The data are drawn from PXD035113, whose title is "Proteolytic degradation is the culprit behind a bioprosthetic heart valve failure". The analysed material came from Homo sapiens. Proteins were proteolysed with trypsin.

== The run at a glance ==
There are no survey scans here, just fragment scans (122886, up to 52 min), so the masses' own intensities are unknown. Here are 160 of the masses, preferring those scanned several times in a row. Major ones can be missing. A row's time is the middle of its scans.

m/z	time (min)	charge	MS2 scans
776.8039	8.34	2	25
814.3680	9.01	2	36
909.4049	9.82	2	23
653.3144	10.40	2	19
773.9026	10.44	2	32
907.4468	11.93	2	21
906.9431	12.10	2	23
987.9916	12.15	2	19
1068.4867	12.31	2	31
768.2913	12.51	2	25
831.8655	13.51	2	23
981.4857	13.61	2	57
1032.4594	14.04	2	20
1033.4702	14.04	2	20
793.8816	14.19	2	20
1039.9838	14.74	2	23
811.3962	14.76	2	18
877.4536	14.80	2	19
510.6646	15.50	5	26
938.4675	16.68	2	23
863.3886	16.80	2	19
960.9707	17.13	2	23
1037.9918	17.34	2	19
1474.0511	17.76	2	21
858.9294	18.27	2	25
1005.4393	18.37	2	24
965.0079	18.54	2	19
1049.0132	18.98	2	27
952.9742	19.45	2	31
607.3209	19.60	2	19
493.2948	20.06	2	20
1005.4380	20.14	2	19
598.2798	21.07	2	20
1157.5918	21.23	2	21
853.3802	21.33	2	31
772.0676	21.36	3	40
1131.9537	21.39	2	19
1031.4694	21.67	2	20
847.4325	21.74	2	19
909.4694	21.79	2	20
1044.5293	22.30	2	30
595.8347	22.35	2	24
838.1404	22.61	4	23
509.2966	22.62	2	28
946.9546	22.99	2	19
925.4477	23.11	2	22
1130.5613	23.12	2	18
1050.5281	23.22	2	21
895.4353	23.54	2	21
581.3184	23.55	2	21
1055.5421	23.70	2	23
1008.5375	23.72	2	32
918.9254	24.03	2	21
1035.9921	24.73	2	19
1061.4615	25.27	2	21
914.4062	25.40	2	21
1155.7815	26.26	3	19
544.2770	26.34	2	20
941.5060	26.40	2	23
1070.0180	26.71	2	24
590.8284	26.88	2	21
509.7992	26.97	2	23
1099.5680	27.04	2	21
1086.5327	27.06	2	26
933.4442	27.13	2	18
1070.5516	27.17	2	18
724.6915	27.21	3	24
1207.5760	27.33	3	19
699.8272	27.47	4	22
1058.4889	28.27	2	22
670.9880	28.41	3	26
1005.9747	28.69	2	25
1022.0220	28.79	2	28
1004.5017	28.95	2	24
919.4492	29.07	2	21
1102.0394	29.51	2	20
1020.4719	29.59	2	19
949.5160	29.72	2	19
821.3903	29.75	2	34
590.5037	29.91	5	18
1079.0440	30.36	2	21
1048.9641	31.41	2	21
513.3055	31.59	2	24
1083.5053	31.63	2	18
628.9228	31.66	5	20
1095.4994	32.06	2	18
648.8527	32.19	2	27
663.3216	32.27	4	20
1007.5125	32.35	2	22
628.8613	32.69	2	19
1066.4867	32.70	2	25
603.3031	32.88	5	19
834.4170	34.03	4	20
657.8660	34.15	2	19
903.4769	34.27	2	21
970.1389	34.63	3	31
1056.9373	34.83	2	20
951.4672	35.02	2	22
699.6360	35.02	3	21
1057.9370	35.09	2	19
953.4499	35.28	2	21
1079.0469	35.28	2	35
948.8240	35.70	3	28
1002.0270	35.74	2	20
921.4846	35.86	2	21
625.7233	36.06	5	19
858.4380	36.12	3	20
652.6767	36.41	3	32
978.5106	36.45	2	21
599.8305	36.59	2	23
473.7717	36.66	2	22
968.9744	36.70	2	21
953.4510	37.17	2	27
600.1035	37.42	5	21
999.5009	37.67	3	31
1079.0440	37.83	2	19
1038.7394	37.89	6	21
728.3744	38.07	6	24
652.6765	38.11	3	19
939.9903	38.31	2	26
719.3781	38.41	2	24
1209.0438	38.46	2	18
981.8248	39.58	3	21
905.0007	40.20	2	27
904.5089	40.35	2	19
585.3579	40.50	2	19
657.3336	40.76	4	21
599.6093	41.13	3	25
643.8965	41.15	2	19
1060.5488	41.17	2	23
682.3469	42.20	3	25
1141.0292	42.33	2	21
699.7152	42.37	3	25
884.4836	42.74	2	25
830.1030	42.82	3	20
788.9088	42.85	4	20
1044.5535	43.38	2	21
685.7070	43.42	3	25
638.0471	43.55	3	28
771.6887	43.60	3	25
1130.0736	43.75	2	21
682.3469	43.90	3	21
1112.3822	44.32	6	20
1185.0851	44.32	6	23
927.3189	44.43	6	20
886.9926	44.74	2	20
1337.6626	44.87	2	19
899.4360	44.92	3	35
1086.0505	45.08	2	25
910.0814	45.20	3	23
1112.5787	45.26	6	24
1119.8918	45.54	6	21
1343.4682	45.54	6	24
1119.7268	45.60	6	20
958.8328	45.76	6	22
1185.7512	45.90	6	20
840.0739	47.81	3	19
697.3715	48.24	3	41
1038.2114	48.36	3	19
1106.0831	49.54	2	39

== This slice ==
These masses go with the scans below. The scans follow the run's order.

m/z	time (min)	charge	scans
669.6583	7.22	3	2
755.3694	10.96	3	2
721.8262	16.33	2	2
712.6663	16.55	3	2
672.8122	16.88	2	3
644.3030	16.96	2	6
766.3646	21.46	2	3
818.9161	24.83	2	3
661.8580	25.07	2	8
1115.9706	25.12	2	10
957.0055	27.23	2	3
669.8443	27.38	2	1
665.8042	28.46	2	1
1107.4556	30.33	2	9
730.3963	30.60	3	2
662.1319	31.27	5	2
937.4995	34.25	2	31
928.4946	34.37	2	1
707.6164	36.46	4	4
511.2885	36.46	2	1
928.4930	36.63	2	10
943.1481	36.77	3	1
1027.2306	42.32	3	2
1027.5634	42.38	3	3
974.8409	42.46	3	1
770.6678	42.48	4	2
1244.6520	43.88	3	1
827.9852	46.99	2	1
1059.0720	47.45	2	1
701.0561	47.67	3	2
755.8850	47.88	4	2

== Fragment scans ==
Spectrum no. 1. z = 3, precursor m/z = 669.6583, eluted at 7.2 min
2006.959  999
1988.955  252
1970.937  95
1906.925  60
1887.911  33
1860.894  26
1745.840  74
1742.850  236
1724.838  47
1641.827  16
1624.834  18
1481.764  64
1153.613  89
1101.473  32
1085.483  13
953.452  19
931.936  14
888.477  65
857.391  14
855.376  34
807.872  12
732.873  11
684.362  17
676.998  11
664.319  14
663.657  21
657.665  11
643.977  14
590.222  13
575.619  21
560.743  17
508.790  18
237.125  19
Identified fragments:
- 237.125: a2
- 508.790: y9^2+
- 663.657: parent-18^3+
- 684.362: y12^2+
- 732.873: y13-17^2+
- 888.477: y8
- 953.452: y16^2+
- 1101.473: b9-18
- 1153.613: y10
- 1481.764: y13
- 1641.827: y14
- 1724.838: y15-18
- 1742.850: y15
- 1745.840: b15
- 1887.911: y16-18
- 2006.959: parent
Top candidate: TYTC(+57.02)NVDHKPSNTKVDK, high, 99%

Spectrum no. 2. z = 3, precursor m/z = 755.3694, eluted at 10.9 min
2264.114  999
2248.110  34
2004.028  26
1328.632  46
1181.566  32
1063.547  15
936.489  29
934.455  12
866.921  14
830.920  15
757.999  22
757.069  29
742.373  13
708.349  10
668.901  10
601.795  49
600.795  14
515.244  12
Identified fragments:
- 515.244: y5-17
- 601.795: y11^2+
- 866.921: b15^2+
- 936.489: y9
- 1181.566: b10-18
- 1328.632: b11
Top candidate: C(+57.02)TTNKLSEKHEGSFIQGAEK, low, 60%

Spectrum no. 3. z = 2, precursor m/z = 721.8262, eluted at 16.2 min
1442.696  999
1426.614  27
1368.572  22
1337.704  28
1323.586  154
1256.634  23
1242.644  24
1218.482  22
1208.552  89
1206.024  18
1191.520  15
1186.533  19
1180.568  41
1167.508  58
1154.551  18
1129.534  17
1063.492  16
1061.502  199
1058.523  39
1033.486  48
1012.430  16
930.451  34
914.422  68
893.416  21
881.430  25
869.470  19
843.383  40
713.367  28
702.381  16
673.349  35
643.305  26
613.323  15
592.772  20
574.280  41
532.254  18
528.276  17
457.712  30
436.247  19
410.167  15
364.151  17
Identified fragments:
- 364.151: y3-18
- 457.712: b8^2+
- 528.276: b4
- 643.305: b5
- 843.383: b7
- 914.422: b8
- 1012.430: y9
- 1061.502: b9
- 1180.568: a10
- 1191.520: b10-17
- 1208.552: b10
- 1323.586: b11
Top candidate: HRHPDEAAFFDT, high, 99%

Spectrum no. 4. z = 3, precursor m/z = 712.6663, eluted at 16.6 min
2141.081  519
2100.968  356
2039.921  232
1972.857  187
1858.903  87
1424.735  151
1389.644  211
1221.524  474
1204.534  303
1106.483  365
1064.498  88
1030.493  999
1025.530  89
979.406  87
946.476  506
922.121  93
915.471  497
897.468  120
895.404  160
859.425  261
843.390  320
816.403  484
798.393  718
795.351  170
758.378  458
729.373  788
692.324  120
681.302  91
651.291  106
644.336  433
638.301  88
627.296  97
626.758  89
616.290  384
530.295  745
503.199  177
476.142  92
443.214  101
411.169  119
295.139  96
Identified fragments:
- 503.199: b3
- 530.295: y5
- 616.290: b4
- 644.336: y6
- 681.302: b11-17^2+
- 729.373: b5
- 758.378: y7
- 795.351: b13-17^2+
- 798.393: b6-18
- 816.403: b6
- 859.425: y8
- 897.468: b7-18
- 915.471: b7
- 946.476: y9
- 1030.493: b8
- 1106.483: y10
- 1221.524: y11
- 1972.857: b17-17
Top candidate: (+57.02)-C(+57.02)REILSVDC(+57.02)STNNPSQAK, medium, 70%

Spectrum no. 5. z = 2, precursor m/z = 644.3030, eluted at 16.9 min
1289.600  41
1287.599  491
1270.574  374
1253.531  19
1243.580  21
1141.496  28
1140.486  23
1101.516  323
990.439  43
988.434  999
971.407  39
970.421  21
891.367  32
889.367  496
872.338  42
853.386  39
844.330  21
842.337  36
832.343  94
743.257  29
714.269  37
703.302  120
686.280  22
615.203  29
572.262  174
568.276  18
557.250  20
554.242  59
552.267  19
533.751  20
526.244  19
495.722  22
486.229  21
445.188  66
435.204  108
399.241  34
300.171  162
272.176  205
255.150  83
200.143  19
Identified fragments:
- 272.176: a2
- 300.171: b2
- 399.241: b3
- 435.204: y3
- 445.188: y7^2+
- 572.262: y4
- 686.280: y5-17
- 703.302: y5
- 832.343: y6
- 872.338: y7-17
- 889.367: y7
- 970.421: y8-18
- 971.407: y8-17
- 988.434: y8
- 1101.516: y9
- 1141.496: b9
- 1287.599: parent
Top candidate: WLVGEMHC(+57.02)QK, high, 99%

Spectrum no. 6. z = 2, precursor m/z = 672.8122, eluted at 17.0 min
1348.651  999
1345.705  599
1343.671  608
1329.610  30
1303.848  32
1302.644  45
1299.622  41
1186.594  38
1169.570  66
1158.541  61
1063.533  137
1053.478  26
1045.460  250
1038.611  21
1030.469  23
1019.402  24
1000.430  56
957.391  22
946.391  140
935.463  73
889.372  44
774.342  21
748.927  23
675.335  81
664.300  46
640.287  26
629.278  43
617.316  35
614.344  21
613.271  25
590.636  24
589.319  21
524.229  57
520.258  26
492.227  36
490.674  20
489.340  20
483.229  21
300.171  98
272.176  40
Identified fragments:
- 272.176: a2
- 300.171: b2
- 629.278: y4
- 664.300: parent-17^2+
- 889.372: y6
- 946.391: y7
- 1045.460: y8
- 1158.541: y9
Top candidate: WLVGEMH(+57.02)C(+57.02)QK, very low, 35%; WLVGEMHC(+57.02)QK(+57.02), very low, 25%
Same sequence; the site is what is uncertain.

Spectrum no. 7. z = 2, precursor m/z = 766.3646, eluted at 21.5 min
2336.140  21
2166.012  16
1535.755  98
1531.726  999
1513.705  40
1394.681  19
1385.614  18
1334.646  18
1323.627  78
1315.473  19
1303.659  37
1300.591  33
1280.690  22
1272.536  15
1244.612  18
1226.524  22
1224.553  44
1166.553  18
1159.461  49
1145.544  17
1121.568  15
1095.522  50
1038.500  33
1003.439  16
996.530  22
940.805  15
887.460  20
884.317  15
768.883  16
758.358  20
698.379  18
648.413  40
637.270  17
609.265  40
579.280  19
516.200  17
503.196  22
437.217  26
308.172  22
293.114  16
Identified fragments:
- 308.172: b3
- 437.217: b4
- 516.200: b9^2+
- 609.265: b6
- 648.413: y5
- 884.317: b8
- 1038.500: y8
- 1095.522: y9
- 1159.461: b10
- 1224.553: y10
- 1272.536: b11
- 1323.627: y11
- 1385.614: b12
- 1394.681: y12
- 1531.726: parent
Top candidate: HAVEGDC(+57.02)DFQLLK, high, 99%

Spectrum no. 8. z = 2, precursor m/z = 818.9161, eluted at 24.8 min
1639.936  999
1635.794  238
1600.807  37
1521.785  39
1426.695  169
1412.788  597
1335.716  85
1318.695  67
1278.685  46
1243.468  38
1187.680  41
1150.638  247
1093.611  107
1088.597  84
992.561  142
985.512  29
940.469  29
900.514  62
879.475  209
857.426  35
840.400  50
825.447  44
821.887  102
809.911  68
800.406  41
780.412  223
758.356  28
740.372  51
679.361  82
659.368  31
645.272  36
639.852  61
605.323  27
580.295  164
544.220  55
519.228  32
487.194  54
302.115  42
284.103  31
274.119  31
Identified fragments:
- 487.194: b4
- 645.272: b6
- 758.356: b7
- 809.911: parent-18^2+
- 879.475: y7
- 992.561: y8
- 1150.638: y10
- 1521.785: y13
Top candidate: DEELASLRKASDFR, fairly high, 90%

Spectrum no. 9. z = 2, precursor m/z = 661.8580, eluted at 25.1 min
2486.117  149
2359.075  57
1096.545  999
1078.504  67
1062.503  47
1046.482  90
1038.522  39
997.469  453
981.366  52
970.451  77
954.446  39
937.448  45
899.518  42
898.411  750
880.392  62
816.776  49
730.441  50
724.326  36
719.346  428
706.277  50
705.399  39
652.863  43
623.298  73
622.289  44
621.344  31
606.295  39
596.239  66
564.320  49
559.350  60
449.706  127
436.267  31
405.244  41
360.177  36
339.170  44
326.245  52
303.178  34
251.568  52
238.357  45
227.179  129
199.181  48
Identified fragments: no ion series assigned
Top candidate: no reliable match

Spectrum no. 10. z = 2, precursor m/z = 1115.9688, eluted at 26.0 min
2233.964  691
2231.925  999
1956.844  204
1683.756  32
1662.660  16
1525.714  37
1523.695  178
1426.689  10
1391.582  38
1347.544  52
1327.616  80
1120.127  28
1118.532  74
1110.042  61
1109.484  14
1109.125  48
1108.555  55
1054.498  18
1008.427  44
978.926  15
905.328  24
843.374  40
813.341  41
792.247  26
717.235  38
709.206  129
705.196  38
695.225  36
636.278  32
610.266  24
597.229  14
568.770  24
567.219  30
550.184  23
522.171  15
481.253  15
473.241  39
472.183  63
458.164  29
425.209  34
Identified fragments:
- 425.209: y3
- 709.206: b5
- 813.341: y6
- 905.328: b7
- 1054.498: y9
- 1347.544: b12
Top candidate: C(+57.02)DC(+57.02)IC(+57.02)PVGSQGLAC(+57.02)EVSYR, fairly high, 90%

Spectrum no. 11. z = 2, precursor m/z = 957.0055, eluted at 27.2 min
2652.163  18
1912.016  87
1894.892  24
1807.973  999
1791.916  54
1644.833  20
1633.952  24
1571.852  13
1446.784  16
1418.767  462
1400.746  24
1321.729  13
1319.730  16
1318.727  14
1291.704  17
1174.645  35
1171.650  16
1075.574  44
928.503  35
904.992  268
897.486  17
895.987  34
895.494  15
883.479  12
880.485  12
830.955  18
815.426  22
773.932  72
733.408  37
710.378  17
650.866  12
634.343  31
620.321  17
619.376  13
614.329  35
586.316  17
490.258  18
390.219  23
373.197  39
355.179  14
Identified fragments:
- 373.197: b3-17
- 390.219: b3
- 634.343: b5
- 733.408: b6
- 880.485: b7
- 883.479: y14^2+
Top candidate: FNKPFVFLM(+57.02)IEQNTK, very low, 35%

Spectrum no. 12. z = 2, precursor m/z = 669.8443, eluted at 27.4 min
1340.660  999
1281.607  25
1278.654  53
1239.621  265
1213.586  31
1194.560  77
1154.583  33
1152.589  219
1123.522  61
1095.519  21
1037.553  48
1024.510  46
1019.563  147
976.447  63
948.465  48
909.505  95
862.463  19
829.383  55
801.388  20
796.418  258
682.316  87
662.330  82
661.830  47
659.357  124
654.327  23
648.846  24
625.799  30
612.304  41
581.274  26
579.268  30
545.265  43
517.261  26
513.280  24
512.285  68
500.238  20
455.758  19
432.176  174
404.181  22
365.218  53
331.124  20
Identified fragments: no ion series assigned
Top candidate: no reliable match
Part of the spectrum fits: TSDQIHFFFAK/2 at m/z 670.84, with y3 365.218, b4 432.176, y4 512.285, y5 659.357, b6 682.316, y6 796.418, b7 829.383, b8 976.447, y8 1037.553, b9 1123.522, y9 1152.589, b10 1194.560, y10 1239.621

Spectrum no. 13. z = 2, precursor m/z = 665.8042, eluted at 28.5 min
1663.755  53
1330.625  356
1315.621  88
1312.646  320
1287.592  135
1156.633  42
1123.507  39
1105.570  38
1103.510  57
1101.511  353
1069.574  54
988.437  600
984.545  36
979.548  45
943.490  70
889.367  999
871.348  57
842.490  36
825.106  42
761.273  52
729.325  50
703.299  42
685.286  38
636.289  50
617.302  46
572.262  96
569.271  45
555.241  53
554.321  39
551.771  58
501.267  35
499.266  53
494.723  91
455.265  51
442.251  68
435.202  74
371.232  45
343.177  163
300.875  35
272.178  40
Compared with scan 5, the neutral mass is about 43.00 Da heavier. Recurring here: scan 5's y3, y4, y5, y7, y8 and y9. Moved by the same mass: scan 5's b2 to 343.177, b3 to 442.251.
Identified fragments:
- 343.177: b2
- 435.202: y3
- 442.251: b3
- 494.723: y8^2+
- 499.266: b4
- 555.241: y4-17
- 572.262: y4
- 703.299: y5
- 871.348: y7-18
- 889.367: y7
- 988.437: y8
- 1101.511: y9
Top candidate: (+43.01)-WLVGEMHC(+57.02)QK, fairly high, 90%

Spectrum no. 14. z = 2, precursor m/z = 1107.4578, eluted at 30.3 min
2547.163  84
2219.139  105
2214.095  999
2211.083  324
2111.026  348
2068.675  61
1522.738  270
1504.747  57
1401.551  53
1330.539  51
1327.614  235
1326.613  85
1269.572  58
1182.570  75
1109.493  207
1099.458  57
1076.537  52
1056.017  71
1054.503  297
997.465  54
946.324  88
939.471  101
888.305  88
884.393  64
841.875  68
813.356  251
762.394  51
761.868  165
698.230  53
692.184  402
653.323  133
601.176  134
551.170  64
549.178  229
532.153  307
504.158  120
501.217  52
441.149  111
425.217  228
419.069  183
Identified fragments: no ion series assigned
Top candidate: no peptide assigned

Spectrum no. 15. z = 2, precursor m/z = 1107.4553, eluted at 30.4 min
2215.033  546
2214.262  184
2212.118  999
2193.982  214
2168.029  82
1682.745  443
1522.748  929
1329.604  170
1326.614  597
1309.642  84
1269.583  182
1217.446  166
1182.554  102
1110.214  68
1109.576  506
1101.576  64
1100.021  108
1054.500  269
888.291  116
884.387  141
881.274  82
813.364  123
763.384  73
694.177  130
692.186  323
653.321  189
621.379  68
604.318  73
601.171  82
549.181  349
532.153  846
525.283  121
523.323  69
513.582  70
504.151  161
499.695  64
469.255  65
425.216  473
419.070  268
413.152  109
Compared with scan 10, this peptide measures about 17.03 Da lighter. The peaks in common include scan 10's y3 and y9. Shifted by that mass: that scan's b5 to 692.186, b7 to 888.291.
Identified fragments:
- 419.070: b3
- 425.216: y3
- 532.153: b4
- 549.181: internal-DC(+57.02)IC(+57.02)
- 653.321: y5
- 692.186: b5
- 813.364: y6
- 884.387: y7
- 888.291: b7
- 1054.500: y9
- 1182.554: y10
- 1217.446: b11
- 1269.583: y11
- 1326.614: y12
- 1522.748: y14
- 1682.745: y15
Top candidate: C(+39.99)DC(+57.02)IC(+57.02)PVGSQGLAC(+57.02)EVSYR, medium, 75%

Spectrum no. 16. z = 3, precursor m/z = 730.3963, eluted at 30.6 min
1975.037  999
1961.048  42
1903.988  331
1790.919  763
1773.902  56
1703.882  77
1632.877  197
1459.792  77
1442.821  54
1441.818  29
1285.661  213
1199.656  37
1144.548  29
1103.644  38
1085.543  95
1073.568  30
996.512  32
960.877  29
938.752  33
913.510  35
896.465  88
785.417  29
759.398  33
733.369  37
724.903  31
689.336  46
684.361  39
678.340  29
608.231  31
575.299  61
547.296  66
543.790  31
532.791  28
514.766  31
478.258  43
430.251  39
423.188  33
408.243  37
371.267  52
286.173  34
Identified fragments:
- 286.173: b3
- 514.766: y8^2+
- 547.296: y4
- 684.361: y5
- 785.417: y6
- 896.465: y7-17
- 913.510: y7
- 1085.543: y9
- 1285.661: y11
- 1703.882: y15
- 1773.902: y16-17
- 1790.919: y16
- 1903.988: y17
- 1975.037: y18
Top candidate: TLAISAYALSLGDKTHPQFR, high, 99%

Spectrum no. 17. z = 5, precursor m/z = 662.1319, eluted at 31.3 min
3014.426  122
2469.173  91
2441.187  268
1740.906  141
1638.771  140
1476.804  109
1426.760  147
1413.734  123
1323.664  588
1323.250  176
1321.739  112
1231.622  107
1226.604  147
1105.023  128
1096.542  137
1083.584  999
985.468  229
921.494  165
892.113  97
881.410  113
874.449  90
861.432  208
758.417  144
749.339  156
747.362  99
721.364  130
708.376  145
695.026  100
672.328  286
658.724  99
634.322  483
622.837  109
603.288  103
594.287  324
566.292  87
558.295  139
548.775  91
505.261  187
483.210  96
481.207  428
Identified fragments:
- 481.207: b4
- 505.261: b9-18^2+
- 566.292: a5
- 594.287: b5
- 634.322: y5
- 658.724: parent-17^5+
- 749.339: y6
- 985.468: y8
- 1096.542: b19-17^2+
- 1105.023: b19^2+
- 1226.604: b11
- 1323.664: y11-18
- 1413.734: y24^2+
- 1426.760: b13
- 1638.771: y13
- 2441.187: b21-18
Top candidate: HLDDLKGTFAQLSELHC(+57.02)DKLHVDPENFK, fairly high, 90%

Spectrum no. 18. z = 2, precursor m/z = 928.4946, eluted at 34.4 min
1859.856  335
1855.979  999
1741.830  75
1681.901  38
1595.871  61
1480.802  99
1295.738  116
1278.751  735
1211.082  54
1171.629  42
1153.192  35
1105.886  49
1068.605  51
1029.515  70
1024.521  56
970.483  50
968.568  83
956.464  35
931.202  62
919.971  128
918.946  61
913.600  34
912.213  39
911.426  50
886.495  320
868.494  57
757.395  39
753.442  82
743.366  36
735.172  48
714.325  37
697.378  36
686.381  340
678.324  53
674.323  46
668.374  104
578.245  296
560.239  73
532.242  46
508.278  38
Identified fragments:
- 560.239: b5-18
- 578.245: b5
- 668.374: y6-18
- 686.381: y6
- 697.378: y13^2+
- 868.494: y8-18
- 886.495: y8
- 919.971: parent-17^2+
- 970.483: b9
- 1068.605: y10
- 1278.751: y12
- 1480.802: y14
- 1681.901: b16
- 1855.979: parent
Top candidate: LFDSDPIT(-18.01)VTVPVEVSR, very low, 35%

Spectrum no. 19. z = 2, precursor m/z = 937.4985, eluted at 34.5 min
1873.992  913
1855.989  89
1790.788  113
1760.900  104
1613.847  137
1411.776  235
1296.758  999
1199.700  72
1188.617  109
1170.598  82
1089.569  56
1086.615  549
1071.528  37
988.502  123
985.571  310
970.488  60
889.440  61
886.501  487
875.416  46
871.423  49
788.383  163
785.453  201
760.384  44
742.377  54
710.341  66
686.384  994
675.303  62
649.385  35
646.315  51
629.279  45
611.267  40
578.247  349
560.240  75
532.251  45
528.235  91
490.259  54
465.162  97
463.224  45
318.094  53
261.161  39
Identified fragments:
- 261.161: b2
- 318.094: internal-DSD
- 463.224: b4
- 465.162: internal-FDSD
- 490.259: y4
- 560.240: b5-18
- 578.247: b5
- 675.303: b6
- 686.384: y6
- 760.384: a7
- 785.453: y7
- 788.383: b7
- 871.423: b8-18
- 886.501: y8
- 889.440: b8
- 970.488: b9-18
- 985.571: y9
- 988.502: b9
- 1071.528: b10-18
- 1086.615: y10
- 1170.598: b11-18
- 1188.617: b11
- 1199.700: y11
- 1296.758: y12
- 1411.776: y13
- 1613.847: y15
- 1760.900: y16
- 1873.992: parent
Top candidate: LFDSDPITVTVPVEVSR, high, 99%

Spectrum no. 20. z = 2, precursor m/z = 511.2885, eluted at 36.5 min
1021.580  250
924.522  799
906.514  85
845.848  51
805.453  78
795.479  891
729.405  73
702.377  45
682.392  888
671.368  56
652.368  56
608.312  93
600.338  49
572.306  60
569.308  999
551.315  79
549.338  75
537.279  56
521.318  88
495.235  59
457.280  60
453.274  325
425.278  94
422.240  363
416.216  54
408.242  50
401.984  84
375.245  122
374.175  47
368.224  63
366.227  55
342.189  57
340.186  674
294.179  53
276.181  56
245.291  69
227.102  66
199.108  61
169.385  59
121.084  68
Identified fragments: no ion series assigned
Top candidate: no reliable match

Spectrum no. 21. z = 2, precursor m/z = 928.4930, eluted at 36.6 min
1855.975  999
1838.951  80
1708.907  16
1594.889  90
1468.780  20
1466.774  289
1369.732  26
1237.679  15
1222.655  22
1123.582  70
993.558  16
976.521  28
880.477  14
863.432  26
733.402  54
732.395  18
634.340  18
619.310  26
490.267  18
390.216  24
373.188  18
Identified fragments:
- 373.188: b3-17
- 390.216: b3
- 490.267: y4
- 619.310: y5
- 634.340: b5
- 732.395: y6
- 733.402: b6
- 863.432: y7
- 880.477: b7
- 976.521: y8
- 993.558: b8
- 1123.582: y9
- 1222.655: y10
- 1237.679: b10
- 1369.732: y11
- 1466.774: y12
- 1594.889: y13
- 1708.907: y14
Top candidate: FNKPFVFLMIEQNTK, high, 99%

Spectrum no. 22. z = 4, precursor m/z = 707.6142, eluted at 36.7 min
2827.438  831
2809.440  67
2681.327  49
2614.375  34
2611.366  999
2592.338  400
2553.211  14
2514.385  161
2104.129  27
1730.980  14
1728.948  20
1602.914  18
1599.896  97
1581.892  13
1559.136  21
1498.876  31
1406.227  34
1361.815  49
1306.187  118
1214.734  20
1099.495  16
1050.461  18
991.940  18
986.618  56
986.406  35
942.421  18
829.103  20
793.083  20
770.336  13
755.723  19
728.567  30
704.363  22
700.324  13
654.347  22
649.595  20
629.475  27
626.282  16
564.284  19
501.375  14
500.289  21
Identified fragments:
- 500.289: y12^3+
- 501.375: y4
- 564.284: b5
- 629.475: y5
- 793.083: y19^3+
- 986.406: b8
- 986.618: y8
- 1050.461: b17^2+
- 1099.495: b9
- 1214.734: y10
- 1306.187: y21^2+
- 1361.815: y11
- 1498.876: y12
- 1581.892: y13-18
- 1599.896: y13
- 1728.948: y14
- 2104.129: y17
- 2553.211: b21
- 2611.366: y21
- 2681.327: b22
- 2827.438: parent
Top candidate: TDPHLC(+57.02)DFLETHFLDEEVKLIKK, high, 99%

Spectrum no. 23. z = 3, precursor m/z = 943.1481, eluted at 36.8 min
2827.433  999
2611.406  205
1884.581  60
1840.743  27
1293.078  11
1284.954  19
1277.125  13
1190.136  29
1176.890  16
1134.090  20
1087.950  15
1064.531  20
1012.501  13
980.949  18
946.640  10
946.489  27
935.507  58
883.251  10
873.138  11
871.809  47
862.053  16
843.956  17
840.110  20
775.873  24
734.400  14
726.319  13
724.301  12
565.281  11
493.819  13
Identified fragments:
- 493.819: y8^2+
- 724.301: b6
- 1277.125: b21^2+
- 2611.406: y21
- 2827.433: parent
Top candidate: TDPHLC(+57.02)DFLETHFLDEEVKLIKK, low, 60%

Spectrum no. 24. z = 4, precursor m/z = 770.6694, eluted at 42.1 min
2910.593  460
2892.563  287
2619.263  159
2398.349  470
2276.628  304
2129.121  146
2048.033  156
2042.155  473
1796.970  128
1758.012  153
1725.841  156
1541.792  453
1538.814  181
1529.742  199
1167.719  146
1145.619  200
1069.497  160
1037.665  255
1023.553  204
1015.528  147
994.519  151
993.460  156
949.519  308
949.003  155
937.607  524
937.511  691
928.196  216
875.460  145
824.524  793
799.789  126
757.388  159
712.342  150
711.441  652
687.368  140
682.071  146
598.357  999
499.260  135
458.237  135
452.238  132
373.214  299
Identified fragments:
- 373.214: y3
- 598.357: y5
- 711.441: y6
- 824.524: y7
- 937.607: y8
- 1167.719: y10
- 2892.563: y26-17
Top candidate: VAEGTQ(-17.03)VLELP(+15.99)FKGDDITMVLILPKPEK, very low, 30%; VAEGTQ(-17.03)VLELPFKGDDITM(+15.99)VLILPKPEK, very low, 10%
Same sequence; the site is what is uncertain.

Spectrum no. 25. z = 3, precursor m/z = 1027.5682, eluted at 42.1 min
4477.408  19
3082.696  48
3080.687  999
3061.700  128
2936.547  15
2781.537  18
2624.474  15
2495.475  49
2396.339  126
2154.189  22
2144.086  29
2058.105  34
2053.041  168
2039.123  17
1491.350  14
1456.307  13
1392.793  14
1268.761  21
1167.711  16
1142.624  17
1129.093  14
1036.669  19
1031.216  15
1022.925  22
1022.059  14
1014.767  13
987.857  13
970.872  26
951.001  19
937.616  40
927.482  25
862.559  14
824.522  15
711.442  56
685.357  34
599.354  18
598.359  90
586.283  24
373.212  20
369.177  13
Identified fragments:
- 373.212: y3
- 586.283: b6
- 598.359: y5
- 685.357: b7
- 711.442: y6
- 824.522: y7
- 927.482: b9
- 937.616: y8
- 970.872: y26^3+
- 1036.669: y9
- 1129.093: b21^2+
- 1167.711: y10
- 1268.761: y11
- 2144.086: b20
- 2154.189: y19
- 2396.339: y21
- 2781.537: y25
- 3080.687: parent
Top candidate: VAEGTQVLELPFKGDDITMVLILPKPEK, fairly high, 90%

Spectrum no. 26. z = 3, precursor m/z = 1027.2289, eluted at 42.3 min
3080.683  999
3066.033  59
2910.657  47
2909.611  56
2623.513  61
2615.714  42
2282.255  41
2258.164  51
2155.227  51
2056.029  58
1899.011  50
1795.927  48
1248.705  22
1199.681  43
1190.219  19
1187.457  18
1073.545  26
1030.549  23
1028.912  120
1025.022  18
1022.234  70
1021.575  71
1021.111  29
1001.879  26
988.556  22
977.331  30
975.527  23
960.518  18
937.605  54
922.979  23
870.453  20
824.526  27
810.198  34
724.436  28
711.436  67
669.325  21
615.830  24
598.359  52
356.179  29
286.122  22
Identified fragments: no ion series assigned
Top candidate: unidentified

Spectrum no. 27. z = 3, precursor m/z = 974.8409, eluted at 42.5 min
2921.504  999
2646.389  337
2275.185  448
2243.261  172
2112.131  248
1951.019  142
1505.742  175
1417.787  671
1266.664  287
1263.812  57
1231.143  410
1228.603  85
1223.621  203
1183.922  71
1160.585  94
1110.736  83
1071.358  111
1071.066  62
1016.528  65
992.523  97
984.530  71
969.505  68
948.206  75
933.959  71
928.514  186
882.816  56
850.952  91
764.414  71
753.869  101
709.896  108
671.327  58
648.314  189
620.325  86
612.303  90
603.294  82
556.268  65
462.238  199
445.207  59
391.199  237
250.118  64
Identified fragments:
- 250.118: a2
- 391.199: b3
- 445.207: b4-17
- 462.238: b4
- 603.294: y5-17
- 620.325: y5
- 648.314: b5
- 928.514: y16^2+
- 992.523: y8-17
- 1231.143: y20^2+
- 1266.664: y21^2+
- 2112.131: y18
- 2275.185: y19
Top candidate: NYLAWYQQKPGQ(+0.98)PPKLLIYWASTR, low, 55%

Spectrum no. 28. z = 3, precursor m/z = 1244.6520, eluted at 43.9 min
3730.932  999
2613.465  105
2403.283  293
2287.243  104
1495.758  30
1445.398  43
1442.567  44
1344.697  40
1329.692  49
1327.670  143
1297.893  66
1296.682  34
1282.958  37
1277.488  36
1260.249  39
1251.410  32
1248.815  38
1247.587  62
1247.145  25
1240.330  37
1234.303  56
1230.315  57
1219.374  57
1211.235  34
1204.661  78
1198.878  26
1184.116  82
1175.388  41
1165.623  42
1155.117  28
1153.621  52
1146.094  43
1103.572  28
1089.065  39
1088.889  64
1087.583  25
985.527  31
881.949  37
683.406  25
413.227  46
Identified fragments: no ion series assigned
Top candidate: no reliable match

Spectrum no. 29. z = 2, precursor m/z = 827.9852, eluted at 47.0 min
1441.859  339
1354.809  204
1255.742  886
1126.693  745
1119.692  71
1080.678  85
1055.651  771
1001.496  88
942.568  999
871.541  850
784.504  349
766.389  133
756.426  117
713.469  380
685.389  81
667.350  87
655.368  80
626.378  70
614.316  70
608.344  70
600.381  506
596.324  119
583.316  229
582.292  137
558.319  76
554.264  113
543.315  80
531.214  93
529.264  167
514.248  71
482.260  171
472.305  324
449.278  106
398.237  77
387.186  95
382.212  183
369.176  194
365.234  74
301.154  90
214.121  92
Identified fragments:
- 214.121: b2
- 301.154: b3
- 382.212: b4-18
- 387.186: internal-SVEA
- 529.264: b5
- 582.292: b6-18
- 600.381: y5
- 713.469: y6
- 784.504: y7
- 871.541: y8
- 942.568: y9
- 1055.651: y10
- 1126.693: y11
- 1255.742: y12
- 1354.809: y13
- 1441.859: y14
Top candidate: NVSVEALASALQLLAR, fairly high, 90%

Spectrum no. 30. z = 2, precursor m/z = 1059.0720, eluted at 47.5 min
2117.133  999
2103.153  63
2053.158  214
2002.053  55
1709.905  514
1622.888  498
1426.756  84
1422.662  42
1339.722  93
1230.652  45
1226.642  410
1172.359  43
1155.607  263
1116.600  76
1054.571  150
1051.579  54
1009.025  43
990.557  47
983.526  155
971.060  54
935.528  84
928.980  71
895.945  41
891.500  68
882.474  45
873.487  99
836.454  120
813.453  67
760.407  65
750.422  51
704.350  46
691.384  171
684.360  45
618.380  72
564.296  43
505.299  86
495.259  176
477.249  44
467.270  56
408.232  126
Identified fragments:
- 408.232: b3
- 477.249: b4-18
- 495.259: b4
- 505.299: y5
- 618.380: y6
- 691.384: b6
- 760.407: b7-18
- 836.454: y8
- 873.487: b8-18
- 891.500: b8
- 928.980: y18^2+
- 983.526: y9
- 990.557: y10-64
- 1054.571: y10
- 1116.600: b11-18
- 1155.607: y11
- 1226.642: y12
- 1339.722: y13
- 1426.756: y14
- 1622.888: y16
- 1709.905: y17
- 2117.133: parent
Top candidate: IFFSPVSIATAFAM(+15.99)LSLGTK, high, 99%

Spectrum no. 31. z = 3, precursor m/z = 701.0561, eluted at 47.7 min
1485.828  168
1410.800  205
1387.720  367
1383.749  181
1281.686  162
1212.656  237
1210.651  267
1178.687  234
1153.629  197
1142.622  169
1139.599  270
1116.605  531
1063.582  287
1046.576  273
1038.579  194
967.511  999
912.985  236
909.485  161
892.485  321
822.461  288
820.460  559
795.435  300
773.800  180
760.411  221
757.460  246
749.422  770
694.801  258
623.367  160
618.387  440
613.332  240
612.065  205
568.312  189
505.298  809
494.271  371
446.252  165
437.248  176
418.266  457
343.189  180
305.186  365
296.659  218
Against scan 30, the neutral mass is about 15.98 Da lighter. Shared peaks include scan 30's y5 and y6. Shifted by that mass: scan 30's y8 to 820.460, y12 to 1210.651.
Identified fragments:
- 418.266: y4
- 505.298: y5
- 618.387: y6
- 749.422: y7
- 795.435: y16-17^2+
- 820.460: y8
- 1063.582: b10
- 1116.605: b11-18
- 1210.651: y12
- 1281.686: b12
Top candidate: IFFSPVSIATAFAMLSLGTK, fairly high, 90%

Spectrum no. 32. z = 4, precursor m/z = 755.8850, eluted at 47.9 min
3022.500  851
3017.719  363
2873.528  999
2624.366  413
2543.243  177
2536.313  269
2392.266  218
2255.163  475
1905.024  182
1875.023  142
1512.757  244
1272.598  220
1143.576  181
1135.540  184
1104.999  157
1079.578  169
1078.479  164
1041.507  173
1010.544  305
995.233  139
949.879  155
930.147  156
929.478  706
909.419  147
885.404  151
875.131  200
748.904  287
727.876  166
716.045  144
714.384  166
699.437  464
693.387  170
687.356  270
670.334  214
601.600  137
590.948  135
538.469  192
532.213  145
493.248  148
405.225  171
Identified fragments:
- 699.437: y6
- 875.131: y24^3+
- 929.478: y25^3+
- 1104.999: b20^2+
- 2255.163: y20
- 2392.266: y21
- 2536.313: y23
Top candidate: FSYSSGHVHLSSEN(+0.98)KFQNSAILTIQPK, very low, 20%; FSYSSGHVHLSSENKFQN(+0.98)SAILTIQPK, very low, 15%; FSYSSGHVHLSSENKFQ(+0.98)NSAILTIQPK, very low, 10%
Same sequence; the site is what is uncertain.

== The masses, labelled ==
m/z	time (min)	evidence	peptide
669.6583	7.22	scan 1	TYTC(+57.02)NVDHKPSNTKVDK
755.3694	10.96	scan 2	C(+57.02)TTNKLSEKHEGSFIQGAEK (uncertain)
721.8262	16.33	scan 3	HRHPDEAAFFDT
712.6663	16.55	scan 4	(+57.02)-C(+57.02)REILSVDC(+57.02)STNNPSQAK (uncertain)
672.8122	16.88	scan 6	WLVGEMH(+57.02)C(+57.02)QK (only a guess)
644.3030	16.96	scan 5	WLVGEMHC(+57.02)QK
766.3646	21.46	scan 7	HAVEGDC(+57.02)DFQLLK
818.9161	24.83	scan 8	DEELASLRKASDFR
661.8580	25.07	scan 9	unknown
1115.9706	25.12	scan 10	C(+57.02)DC(+57.02)IC(+57.02)PVGSQGLAC(+57.02)EVSYR
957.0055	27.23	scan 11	FNKPFVFLM(+57.02)IEQNTK (only a guess)
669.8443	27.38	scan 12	unknown
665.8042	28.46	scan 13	(+43.01)-WLVGEMHC(+57.02)QK
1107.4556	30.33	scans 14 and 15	C(+39.99)DC(+57.02)IC(+57.02)PVGSQGLAC(+57.02)EVSYR (uncertain)
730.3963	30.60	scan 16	TLAISAYALSLGDKTHPQFR
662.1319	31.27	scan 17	HLDDLKGTFAQLSELHC(+57.02)DKLHVDPENFK
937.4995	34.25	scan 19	LFDSDPITVTVPVEVSR
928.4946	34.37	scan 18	LFDSDPIT(-18.01)VTVPVEVSR (only a guess)
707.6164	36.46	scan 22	TDPHLC(+57.02)DFLETHFLDEEVKLIKK
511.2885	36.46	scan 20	unknown
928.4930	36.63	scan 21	FNKPFVFLMIEQNTK
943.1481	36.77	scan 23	TDPHLC(+57.02)DFLETHFLDEEVKLIKK (uncertain)
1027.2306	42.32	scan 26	unknown
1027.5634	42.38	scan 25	VAEGTQVLELPFKGDDITMVLILPKPEK
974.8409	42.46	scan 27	NYLAWYQQKPGQ(+0.98)PPKLLIYWASTR (uncertain)
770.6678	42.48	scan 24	VAEGTQ(-17.03)VLELP(+15.99)FKGDDITMVLILPKPEK (only a guess)
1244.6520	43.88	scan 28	unknown
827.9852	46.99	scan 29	NVSVEALASALQLLAR
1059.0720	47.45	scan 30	IFFSPVSIATAFAM(+15.99)LSLGTK
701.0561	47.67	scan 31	IFFSPVSIATAFAMLSLGTK
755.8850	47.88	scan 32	FSYSSGHVHLSSEN(+0.98)KFQNSAILTIQPK (only a guess)